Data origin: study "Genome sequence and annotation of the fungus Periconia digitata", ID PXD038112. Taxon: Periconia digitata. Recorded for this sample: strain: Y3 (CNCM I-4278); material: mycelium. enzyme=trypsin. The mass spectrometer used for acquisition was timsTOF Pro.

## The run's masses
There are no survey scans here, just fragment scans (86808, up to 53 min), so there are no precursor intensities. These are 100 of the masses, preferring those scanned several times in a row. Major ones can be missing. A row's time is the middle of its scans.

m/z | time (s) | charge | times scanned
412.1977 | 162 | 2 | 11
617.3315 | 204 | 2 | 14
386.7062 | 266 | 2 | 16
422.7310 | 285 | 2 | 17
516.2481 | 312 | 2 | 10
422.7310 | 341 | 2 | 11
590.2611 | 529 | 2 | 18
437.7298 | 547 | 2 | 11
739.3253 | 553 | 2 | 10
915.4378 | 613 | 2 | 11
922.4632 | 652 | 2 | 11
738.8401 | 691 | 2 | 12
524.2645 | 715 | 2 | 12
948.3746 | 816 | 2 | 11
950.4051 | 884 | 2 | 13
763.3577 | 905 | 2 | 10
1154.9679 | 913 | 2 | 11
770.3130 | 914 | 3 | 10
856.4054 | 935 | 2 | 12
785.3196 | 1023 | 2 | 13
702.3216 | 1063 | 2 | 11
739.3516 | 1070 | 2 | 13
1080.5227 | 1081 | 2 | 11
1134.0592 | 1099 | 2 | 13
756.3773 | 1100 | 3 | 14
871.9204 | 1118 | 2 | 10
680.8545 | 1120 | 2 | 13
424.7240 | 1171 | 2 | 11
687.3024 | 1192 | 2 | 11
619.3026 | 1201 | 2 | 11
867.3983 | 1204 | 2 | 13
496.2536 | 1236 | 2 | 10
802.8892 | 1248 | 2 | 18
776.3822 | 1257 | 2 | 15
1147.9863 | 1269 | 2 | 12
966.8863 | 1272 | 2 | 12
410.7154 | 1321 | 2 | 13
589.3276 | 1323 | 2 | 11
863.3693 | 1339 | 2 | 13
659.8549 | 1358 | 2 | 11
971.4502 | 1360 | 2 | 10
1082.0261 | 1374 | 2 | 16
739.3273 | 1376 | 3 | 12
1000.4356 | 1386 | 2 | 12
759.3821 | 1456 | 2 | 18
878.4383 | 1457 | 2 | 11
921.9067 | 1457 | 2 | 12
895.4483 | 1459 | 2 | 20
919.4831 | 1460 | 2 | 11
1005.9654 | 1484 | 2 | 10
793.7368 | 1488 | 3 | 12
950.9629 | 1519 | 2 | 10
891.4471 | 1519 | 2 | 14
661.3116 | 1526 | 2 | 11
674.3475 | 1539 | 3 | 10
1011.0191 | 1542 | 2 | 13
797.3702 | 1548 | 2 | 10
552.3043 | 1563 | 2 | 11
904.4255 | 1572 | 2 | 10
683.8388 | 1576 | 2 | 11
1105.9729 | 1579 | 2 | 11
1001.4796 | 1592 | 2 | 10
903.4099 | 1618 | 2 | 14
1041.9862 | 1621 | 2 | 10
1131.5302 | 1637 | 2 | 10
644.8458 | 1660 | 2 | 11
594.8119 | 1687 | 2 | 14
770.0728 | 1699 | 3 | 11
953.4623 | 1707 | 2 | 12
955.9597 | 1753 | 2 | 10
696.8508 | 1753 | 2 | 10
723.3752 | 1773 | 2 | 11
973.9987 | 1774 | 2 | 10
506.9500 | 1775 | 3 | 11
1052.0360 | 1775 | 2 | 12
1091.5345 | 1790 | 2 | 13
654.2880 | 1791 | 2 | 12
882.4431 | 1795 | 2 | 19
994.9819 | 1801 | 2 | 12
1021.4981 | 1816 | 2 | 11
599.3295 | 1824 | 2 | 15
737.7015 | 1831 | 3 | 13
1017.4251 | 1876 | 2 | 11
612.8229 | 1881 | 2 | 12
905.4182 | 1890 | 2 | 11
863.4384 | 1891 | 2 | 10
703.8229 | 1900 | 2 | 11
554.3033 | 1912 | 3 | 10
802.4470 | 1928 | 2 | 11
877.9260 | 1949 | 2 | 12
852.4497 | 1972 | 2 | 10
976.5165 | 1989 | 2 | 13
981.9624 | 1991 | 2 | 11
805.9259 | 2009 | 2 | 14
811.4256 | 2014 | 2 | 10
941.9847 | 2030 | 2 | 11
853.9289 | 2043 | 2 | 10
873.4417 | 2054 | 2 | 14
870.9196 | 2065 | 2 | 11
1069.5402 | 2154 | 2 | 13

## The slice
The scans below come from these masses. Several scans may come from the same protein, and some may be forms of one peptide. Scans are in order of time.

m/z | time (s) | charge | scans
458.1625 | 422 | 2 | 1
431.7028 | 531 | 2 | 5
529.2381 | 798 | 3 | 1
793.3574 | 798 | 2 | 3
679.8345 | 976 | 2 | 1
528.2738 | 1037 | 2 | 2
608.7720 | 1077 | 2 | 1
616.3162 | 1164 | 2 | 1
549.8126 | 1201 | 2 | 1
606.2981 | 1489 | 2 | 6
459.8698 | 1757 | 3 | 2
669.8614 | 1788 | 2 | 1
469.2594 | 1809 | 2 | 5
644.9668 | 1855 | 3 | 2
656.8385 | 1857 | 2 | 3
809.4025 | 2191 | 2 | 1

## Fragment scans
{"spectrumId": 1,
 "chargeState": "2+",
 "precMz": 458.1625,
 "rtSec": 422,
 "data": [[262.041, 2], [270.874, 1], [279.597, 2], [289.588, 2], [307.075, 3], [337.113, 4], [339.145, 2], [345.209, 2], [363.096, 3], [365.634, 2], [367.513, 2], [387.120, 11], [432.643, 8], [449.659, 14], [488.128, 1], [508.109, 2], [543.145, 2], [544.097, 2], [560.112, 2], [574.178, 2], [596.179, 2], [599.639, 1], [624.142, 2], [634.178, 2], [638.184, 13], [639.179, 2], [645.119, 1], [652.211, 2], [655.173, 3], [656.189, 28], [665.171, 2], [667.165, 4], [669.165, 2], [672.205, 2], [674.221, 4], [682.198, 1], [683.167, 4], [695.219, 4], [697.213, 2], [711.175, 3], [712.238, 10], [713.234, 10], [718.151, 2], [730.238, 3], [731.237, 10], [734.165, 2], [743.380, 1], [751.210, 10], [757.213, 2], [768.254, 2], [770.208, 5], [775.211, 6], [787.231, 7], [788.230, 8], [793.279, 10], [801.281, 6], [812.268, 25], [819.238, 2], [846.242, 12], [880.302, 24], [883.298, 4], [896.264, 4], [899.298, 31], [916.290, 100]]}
Matched peaks: y5++ 337.113, parent-NH3++ 449.659, b6 655.173, y5-NH3 656.189, y6-H2O 712.238, y6 730.238, b7-H2O 751.210, y7 801.281
Putative peptide: NAGDMINK + an iron(III) ion in place of three protons (+52.911 Da) (site open)
Chance of being right: 0.90
Other possibilities: n/a

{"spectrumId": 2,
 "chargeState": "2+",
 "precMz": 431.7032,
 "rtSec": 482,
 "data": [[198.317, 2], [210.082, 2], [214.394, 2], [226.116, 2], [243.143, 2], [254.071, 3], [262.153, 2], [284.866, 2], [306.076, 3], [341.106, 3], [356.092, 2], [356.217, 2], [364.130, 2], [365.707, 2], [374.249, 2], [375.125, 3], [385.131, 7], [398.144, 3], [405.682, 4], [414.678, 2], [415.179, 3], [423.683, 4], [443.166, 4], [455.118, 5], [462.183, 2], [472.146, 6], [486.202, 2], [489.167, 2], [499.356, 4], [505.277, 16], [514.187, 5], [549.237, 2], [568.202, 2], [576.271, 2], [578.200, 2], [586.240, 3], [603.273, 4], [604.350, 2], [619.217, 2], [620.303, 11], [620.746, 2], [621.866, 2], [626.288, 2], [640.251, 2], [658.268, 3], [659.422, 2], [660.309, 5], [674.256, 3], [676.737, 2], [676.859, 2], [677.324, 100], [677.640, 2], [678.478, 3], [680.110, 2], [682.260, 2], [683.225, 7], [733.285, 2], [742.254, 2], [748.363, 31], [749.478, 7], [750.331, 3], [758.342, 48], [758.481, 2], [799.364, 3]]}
Matched peaks: y2-H2O 243.143, b4-NH3 341.106, b5-NH3 472.146, y4 505.277, y5-NH3 603.273, y5 620.303, y6 677.324, y7 748.363
Putative peptide: NAGDMINK
Chance of being right: 0.99
Other possibilities: n/a

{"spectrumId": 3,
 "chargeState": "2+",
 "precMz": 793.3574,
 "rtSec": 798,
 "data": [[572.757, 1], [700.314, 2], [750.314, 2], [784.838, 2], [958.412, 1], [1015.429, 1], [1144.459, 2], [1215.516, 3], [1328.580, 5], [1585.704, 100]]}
Matched peaks: y13++ 700.314, y6 750.314, parent-NH3++ 784.838, y8 958.412, y9 1015.429, y10 1144.459, y11 1215.516, y12 1328.580, parent 1585.704
Putative peptide: WALAEGHAC[Carbamidomethyl]EQSAR
Chance of being right: 0.99
Other possibilities: n/a

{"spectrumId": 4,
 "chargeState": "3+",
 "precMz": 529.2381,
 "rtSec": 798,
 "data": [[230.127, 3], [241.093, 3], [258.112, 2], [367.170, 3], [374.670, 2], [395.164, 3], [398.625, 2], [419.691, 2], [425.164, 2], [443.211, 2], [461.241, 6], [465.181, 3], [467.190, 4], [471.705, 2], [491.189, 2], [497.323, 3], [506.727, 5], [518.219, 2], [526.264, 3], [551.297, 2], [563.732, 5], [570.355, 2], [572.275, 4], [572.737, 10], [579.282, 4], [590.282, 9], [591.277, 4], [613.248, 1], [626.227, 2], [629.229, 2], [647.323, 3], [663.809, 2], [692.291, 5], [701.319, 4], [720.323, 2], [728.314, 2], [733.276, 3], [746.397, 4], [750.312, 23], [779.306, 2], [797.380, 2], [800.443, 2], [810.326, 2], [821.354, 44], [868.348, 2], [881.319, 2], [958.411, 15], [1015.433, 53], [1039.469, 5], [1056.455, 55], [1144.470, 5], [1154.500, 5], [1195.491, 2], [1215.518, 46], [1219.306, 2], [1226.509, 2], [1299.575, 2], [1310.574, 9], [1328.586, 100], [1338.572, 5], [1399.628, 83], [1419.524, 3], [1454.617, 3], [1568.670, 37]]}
Same neutral mass as scan 3, in a different charge state and at about the same time. The peaks in common include scan 3's y6, y8, y9, y10, y11 and y12.
Matched peaks: a2 230.127, int(AEGH) 395.164, y4 461.241, y10-H2O++ 563.732, y5-H2O 572.275, y10++ 572.737, y5 590.282, y6-NH3 733.276, y6 750.312, y7 821.354, y8 958.411, y9 1015.433, y10 1144.470, y11 1215.518, y12-H2O 1310.574, y12 1328.586, y13 1399.628
Putative peptide: WALAEGHAC[Carbamidomethyl]EQSAR
Chance of being right: 0.99
Other possibilities: n/a

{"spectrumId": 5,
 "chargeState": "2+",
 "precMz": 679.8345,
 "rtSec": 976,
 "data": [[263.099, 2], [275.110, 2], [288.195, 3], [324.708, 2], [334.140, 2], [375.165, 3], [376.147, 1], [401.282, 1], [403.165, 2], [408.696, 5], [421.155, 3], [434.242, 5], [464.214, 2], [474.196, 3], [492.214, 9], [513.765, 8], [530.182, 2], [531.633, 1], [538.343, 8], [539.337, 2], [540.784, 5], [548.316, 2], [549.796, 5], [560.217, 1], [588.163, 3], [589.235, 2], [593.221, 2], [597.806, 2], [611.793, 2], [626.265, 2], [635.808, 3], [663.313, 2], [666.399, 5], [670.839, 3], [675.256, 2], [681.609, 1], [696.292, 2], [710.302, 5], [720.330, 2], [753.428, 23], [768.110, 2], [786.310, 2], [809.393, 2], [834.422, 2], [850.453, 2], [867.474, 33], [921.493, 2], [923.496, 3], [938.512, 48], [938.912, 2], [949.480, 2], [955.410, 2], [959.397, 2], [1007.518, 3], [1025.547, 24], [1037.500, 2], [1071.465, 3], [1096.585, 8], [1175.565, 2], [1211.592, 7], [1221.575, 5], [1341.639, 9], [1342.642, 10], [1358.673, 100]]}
Matched peaks: b2 263.099, b3 334.140, y3 401.282, b4-H2O 403.165, y7++ 434.242, a5 464.214, b5-H2O 474.196, b5 492.214, y4 538.343, b6-NH3 589.235, y11-NH3++ 597.806, y5 666.399, parent-H2O++ 670.839, b7-H2O 675.256, y6 753.428, y7-NH3 850.453, y7 867.474, y8-NH3 921.493, y8 938.512, y9-H2O 1007.518, y9 1025.547, b10 1071.465, y10 1096.585, y11 1211.592, parent 1358.673
Putative peptide: FDASANSQHLLR
Chance of being right: 0.99
Other possibilities: n/a

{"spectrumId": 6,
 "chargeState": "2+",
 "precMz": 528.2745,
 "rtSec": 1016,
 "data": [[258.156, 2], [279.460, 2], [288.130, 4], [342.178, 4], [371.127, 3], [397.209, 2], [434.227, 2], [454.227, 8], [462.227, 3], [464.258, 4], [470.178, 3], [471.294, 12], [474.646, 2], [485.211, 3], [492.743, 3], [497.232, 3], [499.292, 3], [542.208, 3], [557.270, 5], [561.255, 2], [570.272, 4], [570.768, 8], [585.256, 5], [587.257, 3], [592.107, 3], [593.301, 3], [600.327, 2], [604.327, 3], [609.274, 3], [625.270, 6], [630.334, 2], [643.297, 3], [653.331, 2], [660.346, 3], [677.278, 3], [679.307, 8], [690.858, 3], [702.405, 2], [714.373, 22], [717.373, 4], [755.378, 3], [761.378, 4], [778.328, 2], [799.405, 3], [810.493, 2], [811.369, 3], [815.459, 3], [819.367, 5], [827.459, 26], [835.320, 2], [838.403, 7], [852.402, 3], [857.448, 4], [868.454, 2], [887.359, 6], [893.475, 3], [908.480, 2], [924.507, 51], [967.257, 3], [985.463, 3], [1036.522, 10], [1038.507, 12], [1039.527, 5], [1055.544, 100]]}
Matched peaks: b3 342.178, int(PINE) 454.227, y5 471.294, a5 557.270, b5 585.256, y6 600.327, y7 714.373, y8 827.459, y9 924.507, parent 1055.544
Putative peptide: MPINEPAVGK
Chance of being right: 0.99
Other possibilities: n/a

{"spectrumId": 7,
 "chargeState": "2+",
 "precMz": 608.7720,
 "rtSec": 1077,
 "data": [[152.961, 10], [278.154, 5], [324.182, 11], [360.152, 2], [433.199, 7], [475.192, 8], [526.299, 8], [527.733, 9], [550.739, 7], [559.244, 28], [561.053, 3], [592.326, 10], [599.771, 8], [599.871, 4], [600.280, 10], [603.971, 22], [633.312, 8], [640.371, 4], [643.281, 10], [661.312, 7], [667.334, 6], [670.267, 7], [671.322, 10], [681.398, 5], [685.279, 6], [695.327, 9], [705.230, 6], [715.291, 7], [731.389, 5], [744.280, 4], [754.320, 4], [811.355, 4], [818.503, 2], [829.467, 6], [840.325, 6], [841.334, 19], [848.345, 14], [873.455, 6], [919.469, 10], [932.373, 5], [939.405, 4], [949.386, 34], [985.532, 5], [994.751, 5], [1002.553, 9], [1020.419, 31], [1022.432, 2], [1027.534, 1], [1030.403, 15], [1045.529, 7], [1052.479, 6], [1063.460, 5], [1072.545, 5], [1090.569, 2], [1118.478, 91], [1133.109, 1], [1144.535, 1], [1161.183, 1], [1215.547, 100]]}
Matched peaks: y2 278.154, y7++ 475.192, y9-NH3++ 550.739, y9++ 559.244, parent-H2O++ 599.771, y5 685.279, b6 695.327, y6 848.345, y7-NH3 932.373, b8 939.405, y7 949.386, y8 1020.419
Putative peptide: VPATYYEDMK
Chance of being right: 0.99
Other possibilities: n/a

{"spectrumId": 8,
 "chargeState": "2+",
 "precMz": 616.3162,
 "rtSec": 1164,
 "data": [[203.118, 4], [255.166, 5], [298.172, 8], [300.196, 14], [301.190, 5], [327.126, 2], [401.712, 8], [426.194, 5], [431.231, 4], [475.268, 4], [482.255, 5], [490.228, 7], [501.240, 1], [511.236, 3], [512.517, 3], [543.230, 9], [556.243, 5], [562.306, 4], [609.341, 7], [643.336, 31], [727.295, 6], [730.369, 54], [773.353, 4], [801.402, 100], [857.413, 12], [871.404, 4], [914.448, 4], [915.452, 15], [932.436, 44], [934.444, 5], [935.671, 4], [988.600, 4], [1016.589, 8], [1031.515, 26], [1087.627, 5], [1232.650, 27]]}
Matched peaks: b3 300.196, int(PND) 327.126, b4 431.231, y6 643.336, y7 730.369, y8 801.402, y9-H2O 914.448, y9 932.436, y10 1031.515
Putative peptide: SIVMASPNDAVK
Chance of being right: 0.90
Other possibilities: n/a

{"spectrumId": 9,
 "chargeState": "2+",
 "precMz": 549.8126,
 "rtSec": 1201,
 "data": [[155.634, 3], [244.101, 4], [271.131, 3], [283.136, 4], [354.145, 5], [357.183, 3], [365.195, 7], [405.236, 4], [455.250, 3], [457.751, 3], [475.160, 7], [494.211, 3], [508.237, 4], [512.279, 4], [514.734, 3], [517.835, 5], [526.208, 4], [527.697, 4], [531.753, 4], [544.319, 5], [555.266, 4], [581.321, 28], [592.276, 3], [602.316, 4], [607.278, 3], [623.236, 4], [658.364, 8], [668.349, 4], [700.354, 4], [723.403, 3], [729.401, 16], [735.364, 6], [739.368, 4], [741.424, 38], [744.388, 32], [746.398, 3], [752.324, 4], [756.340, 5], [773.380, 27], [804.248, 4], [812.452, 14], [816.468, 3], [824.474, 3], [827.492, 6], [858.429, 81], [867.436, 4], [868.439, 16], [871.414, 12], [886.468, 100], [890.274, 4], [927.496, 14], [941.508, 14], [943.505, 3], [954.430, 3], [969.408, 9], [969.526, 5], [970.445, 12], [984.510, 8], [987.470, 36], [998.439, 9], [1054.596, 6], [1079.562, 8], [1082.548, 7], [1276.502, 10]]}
Matched peaks: y5 544.319, y6 658.364, y7 773.380, y8 886.468
Putative peptide: IVLDNNGVVR
Chance of being right: 0.70
Other possibilities: n/a

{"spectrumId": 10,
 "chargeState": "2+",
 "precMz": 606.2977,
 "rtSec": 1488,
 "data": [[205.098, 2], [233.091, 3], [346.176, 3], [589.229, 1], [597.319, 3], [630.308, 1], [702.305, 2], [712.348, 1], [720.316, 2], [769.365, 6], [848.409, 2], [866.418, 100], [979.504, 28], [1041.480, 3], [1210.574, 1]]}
Matched peaks: a2 205.098, b2 233.091, b3 346.176, y5 597.319, y6 712.348, y7 769.365, y8-H2O 848.409, y8 866.418, y9 979.504
Putative peptide: TMLPGDYSSIK
Chance of being right: 0.99
Other possibilities: n/a

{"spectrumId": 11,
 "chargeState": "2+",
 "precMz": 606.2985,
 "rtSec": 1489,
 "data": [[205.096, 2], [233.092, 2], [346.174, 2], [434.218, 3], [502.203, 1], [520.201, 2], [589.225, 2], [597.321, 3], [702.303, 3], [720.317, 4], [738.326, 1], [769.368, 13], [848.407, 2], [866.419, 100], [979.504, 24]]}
Same precursor as scan 10 and at about the same time. The peaks in common include that scan's b2, b3, y5, y7, y8 and y9.
Matched peaks: b2 233.092, b3 346.174, int(PGDYS) 520.201, y5 597.321, y7 769.368, y8-H2O 848.407, y8 866.419, y9 979.504
Putative peptide: TMLPGDYSSIK
Chance of being right: 0.90
Other possibilities: n/a

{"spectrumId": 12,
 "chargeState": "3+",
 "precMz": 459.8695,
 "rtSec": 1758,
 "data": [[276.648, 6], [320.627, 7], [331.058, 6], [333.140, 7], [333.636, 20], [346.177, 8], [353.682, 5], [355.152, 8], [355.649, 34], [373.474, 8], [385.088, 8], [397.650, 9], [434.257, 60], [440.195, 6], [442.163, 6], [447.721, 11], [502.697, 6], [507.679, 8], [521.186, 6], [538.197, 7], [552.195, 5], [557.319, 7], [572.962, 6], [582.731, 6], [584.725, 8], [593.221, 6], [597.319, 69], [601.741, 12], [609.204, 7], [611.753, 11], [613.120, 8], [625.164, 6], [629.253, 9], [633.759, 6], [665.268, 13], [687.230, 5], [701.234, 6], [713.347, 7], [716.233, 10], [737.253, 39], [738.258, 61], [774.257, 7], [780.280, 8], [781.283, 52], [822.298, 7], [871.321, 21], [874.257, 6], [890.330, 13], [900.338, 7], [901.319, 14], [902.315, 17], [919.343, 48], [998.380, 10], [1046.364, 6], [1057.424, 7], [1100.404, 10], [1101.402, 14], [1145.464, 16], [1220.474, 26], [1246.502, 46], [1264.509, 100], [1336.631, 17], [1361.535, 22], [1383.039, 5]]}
Matched peaks: b3 346.177, y4 434.257, y5 597.319, b7 781.283, y7 822.298, y8-H2O 901.319, y8-NH3 902.315, y8 919.343, b10-H2O 1100.404, y10-H2O 1145.464, y11-H2O 1246.502, y11 1264.509
Putative peptide: ITMLPGDYSSIK, carrying an iron(III) ion in place of three protons (+52.911 Da) at an undetermined site
Chance of being right: 0.90
Other possibilities: n/a

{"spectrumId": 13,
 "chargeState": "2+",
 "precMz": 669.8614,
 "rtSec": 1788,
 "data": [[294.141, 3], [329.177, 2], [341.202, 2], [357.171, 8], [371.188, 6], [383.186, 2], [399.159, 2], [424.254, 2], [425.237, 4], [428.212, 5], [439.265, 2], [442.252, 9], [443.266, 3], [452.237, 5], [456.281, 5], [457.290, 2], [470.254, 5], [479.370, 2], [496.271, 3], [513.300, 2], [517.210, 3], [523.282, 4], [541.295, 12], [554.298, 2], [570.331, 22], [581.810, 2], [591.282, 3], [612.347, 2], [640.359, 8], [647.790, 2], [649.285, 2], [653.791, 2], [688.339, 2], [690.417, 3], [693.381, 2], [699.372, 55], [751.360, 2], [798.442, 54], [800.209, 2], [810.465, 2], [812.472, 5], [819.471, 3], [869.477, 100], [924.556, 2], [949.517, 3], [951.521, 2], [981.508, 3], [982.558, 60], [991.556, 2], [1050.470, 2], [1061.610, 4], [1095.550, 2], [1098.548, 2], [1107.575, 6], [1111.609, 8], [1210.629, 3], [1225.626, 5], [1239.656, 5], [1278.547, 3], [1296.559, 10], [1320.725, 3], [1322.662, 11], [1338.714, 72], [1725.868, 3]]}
Matched peaks: a4 329.177, b4 357.171, int(GAEL) 371.188, y4-NH3 439.265, y4 456.281, b5 470.254, a6 513.300, b6-H2O 523.282, b6 541.295, y5 570.331, b7 640.359, y6 699.372, y7 798.442, y8 869.477, y9 982.558, y10 1111.609, y12 1239.656
Putative peptide: VGAELAVENPLAR
Chance of being right: 0.99
Other possibilities: n/a

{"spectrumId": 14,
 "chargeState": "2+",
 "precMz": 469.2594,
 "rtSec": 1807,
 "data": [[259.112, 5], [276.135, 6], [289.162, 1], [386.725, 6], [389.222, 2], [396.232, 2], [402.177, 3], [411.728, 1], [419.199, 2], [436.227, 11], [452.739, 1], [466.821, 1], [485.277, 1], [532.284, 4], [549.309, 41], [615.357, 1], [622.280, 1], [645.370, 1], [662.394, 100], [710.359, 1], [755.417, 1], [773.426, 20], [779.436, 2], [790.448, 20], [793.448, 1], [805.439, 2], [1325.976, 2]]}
Matched peaks: b2-NH3 259.112, b2 276.135, y2 289.162, b3 389.222, y3-NH3 419.199, y3 436.227, b4-NH3 485.277, y4-NH3 532.284, y4 549.309, y5-NH3 645.370, y5 662.394, y6-NH3 773.426, y6 790.448
Putative peptide: FQILFNR
Chance of being right: 0.99
Other possibilities: n/a

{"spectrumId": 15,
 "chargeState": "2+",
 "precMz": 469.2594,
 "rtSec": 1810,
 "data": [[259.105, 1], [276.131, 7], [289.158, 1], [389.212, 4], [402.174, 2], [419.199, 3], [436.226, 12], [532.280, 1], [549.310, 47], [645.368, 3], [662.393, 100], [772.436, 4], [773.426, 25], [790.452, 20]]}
Same precursor as scan 14 and at about the same time. The peaks in common include that scan's b2, b3, y2, y3, y4, y5 and y6.
Matched peaks: b2-NH3 259.105, b2 276.131, y2 289.158, b3 389.212, y3-NH3 419.199, y3 436.226, y4-NH3 532.280, y4 549.310, y5-NH3 645.368, y5 662.393, y6-NH3 773.426, y6 790.452
Putative peptide: FQILFNR
Chance of being right: 0.99
Other possibilities: n/a

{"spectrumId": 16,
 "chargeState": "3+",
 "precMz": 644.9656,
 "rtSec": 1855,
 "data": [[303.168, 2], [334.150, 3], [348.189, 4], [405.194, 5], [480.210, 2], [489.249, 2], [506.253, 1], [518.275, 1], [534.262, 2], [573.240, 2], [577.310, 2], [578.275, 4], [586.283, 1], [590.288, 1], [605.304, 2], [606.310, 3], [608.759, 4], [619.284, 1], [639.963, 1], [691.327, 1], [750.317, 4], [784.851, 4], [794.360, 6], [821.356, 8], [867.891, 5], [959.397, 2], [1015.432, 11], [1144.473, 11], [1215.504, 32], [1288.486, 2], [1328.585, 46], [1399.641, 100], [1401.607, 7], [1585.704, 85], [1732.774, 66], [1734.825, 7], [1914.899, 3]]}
Against scan 3, the neutral mass is about 347.17 Da heavier. Recurring here: that scan's y6, y9, y10, y11 and y12.
Matched peaks: int(FW) 334.150, b3 348.189, int(LFWA) 518.275, b4 534.262, a5 577.310, y5 590.288, b5 605.304, y6 750.317, y14-NH3++ 784.851, y7 821.356, y9 1015.432, y10 1144.473, y11 1215.504, y12 1328.585, y13 1399.641, y14 1585.704, y15 1732.774
Putative peptide: SLFWALAEGHAC[Carbamidomethyl]EQSAR
Chance of being right: 0.99
Other possibilities: n/a

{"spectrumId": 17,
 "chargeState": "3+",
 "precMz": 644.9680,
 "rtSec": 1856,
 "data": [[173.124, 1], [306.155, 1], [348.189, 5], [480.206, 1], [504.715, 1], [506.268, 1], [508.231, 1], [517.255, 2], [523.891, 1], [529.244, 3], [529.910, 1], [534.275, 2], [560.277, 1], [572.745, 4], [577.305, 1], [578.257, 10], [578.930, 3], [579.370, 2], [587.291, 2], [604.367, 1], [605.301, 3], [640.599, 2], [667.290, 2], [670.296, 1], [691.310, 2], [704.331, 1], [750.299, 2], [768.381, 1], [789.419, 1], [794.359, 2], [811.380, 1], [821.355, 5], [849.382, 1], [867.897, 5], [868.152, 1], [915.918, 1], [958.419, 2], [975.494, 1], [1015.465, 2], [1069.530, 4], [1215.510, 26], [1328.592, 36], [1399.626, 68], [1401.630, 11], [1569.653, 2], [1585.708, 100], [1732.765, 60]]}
Same precursor as scan 16 and at about the same time. Shared peaks include scan 16's b4, b5, y7, y11, y12, y13, y14 and y15.
Matched peaks: a2 173.124, b3 348.189, y9++ 508.231, y14+++ 529.244, b4 534.275, y10++ 572.745, b5-H2O 587.291, b5 605.301, y13-H2O++ 691.310, b7 789.419, y7 821.355, y8 958.419, b9 975.494, y11 1215.510, y12 1328.592, y13 1399.626, y14 1585.708, y15 1732.765
Putative peptide: SLFWALAEGHAC[Carbamidomethyl]EQSAR
Chance of being right: 0.99
Other possibilities: n/a

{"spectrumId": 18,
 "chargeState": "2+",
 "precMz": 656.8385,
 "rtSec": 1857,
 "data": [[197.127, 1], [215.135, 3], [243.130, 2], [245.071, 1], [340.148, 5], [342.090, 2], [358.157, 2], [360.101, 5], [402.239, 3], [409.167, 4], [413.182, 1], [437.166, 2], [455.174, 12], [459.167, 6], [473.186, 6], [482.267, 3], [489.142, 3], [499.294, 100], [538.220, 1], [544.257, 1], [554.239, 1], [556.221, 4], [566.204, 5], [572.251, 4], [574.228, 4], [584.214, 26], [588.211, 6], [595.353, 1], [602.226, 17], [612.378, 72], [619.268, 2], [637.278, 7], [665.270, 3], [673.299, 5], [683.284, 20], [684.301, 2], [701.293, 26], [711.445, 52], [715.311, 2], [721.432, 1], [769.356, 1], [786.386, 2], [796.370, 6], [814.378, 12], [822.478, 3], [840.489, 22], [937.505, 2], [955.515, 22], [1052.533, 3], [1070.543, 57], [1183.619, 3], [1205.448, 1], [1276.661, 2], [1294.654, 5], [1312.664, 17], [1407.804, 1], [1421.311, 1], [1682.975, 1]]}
Matched peaks: a2 215.135, b2 243.130, b3-H2O 340.148, int(DDE-H2O) 342.090, b3 358.157, int(DDE) 360.101, y3 402.239, b4-H2O 455.174, int(DDEV) 459.167, b4 473.186, y4-NH3 482.267, y4 499.294, a5 574.228, b5-H2O 584.214, y5-NH3 595.353, b5 602.226, y5 612.378, a6 673.299, b6-H2O 683.284, b6 701.293, y6 711.445, a7 786.386, b7-H2O 796.370, b7 814.378, y7-H2O 822.478, y7 840.489, y8-H2O 937.505, y8 955.515, y9-H2O 1052.533, y9 1070.543, y10 1183.619, parent 1312.664
Putative peptide: EIDDEVLPNLR
Chance of being right: 0.99
Other possibilities: n/a

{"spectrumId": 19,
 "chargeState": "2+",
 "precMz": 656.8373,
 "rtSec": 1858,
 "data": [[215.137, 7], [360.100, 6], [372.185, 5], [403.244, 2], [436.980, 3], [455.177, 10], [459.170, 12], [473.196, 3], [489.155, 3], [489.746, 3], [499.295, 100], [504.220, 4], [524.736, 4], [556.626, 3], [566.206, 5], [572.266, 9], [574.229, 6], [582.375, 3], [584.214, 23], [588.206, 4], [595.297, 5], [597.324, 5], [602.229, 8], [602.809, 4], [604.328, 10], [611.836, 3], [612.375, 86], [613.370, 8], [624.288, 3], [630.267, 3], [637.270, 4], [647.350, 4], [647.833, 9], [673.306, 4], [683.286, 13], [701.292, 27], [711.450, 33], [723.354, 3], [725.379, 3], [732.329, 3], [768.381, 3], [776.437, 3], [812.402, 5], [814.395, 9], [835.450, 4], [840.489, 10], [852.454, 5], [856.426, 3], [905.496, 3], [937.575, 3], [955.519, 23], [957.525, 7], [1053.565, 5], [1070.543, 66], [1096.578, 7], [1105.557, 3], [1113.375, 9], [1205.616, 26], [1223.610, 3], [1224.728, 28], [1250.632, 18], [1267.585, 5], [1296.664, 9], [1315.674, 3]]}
The same precursor as scan 18 and at about the same time. Shared peaks include scan 18's b6, b7, y4, y5, y6, y7, y8 and y9.
Matched peaks: a2 215.137, int(DDE) 360.100, b4-H2O 455.177, int(DDEV) 459.170, b4 473.196, y4 499.295, b5-H2O 584.214, b5 602.229, y5 612.375, parent-H2O++ 647.833, a6 673.306, b6-H2O 683.286, b6 701.292, y6 711.450, b7 814.395, y7 840.489, y8 955.519, y9 1070.543
Putative peptide: EIDDEVLPNLR
Chance of being right: 0.99
Other possibilities: n/a

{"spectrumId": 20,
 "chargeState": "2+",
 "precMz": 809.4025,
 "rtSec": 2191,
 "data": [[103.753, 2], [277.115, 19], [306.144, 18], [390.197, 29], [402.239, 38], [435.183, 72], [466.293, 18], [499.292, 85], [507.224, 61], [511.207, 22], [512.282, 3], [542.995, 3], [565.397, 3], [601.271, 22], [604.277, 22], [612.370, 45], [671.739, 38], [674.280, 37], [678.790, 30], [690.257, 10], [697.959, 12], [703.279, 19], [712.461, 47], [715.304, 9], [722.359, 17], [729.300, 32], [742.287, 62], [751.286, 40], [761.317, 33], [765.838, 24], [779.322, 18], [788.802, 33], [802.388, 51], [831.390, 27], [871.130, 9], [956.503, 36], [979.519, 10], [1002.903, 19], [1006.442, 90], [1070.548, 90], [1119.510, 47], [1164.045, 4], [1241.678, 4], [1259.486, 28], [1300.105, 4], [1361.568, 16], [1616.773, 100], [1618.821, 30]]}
Relative to scan 18, this peptide measures about 305.13 Da heavier. Shared peaks include scan 18's y3, y4, y5 and y9. Shifted by that mass: that scan's b6 to 1006.442 (b9 here), b7 to 1119.510 (b10 here).
Matched peaks: b3 306.144, int(FEI) 390.197, y3 402.239, b4 435.183, y4 499.292, y5 612.370, b9 1006.442, y9 1070.548, b10 1119.510
Putative peptide: SAFEIDDEVLPNLR
Chance of being right: 0.60
Other possibilities: n/a

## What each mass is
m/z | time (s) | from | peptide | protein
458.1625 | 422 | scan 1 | NAGDMINK with an iron(III) ion in place of three protons (+52.911 Da); the site is not settled | ATP synthase subunit gamma (A0A9W4U644)
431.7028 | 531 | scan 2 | NAGDMINK | ATP synthase subunit gamma (A0A9W4U644)
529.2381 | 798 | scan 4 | WALAEGHAC[Carbamidomethyl]EQSAR | ATP synthase subunit gamma (A0A9W4U644)
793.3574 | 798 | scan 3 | WALAEGHAC[Carbamidomethyl]EQSAR | ATP synthase subunit gamma (A0A9W4U644)
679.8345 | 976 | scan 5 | FDASANSQHLLR | Small ribosomal subunit protein bS6m (A0A9W4UUZ9)
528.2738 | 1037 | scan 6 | MPINEPAVGK | 4-hydroxyphenylpyruvate dioxygenase (A0A9W4UFD9)
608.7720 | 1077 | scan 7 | VPATYYEDMK | 4-hydroxyphenylpyruvate dioxygenase (A0A9W4UFD9)
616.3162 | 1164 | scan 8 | SIVMASPNDAVK | 4-hydroxyphenylpyruvate dioxygenase (A0A9W4UFD9)
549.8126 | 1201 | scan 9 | IVLDNNGVVR (uncertain) | Small ribosomal subunit protein bS6m (A0A9W4UUZ9), if the peptide is right
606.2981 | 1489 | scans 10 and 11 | TMLPGDYSSIK | ATP synthase subunit gamma (A0A9W4U644)
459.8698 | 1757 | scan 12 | ITMLPGDYSSIK and an iron(III) ion in place of three protons (+52.911 Da), position not fixed by the fragments | ATP synthase subunit gamma (A0A9W4U644)
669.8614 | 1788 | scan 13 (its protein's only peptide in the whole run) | VGAELAVENPLAR | Signal recognition particle protein (A0A9W4UHV3) (rests on one peptide)
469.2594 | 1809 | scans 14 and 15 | FQILFNR | ATP synthase subunit gamma (A0A9W4U644)
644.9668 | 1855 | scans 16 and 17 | SLFWALAEGHAC[Carbamidomethyl]EQSAR | ATP synthase subunit gamma (A0A9W4U644)
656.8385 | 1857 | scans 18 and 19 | EIDDEVLPNLR | ATP synthase subunit gamma (A0A9W4U644)
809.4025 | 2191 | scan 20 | SAFEIDDEVLPNLR (uncertain) | ATP synthase subunit gamma (A0A9W4U644), if the peptide is right

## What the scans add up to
- Scans 1, 2, 3, 4, 10, 11, 12, 14, 15, 16, 17, 18 and 19: 7 peptides of ATP synthase subunit gamma (PDIGIT_LOCUS2127, A0A9W4U644). These scans cover residues 177-188, 223-233, 240-256 and 266-280 of its 303 residues. Scan 20 may belong here too.
- Scans 6, 7 and 8: 3 peptides of 4-hydroxyphenylpyruvate dioxygenase (PDIGIT_LOCUS6948, A0A9W4UFD9). These scans cover residues 247-268 and 312-321 of its 403 residues.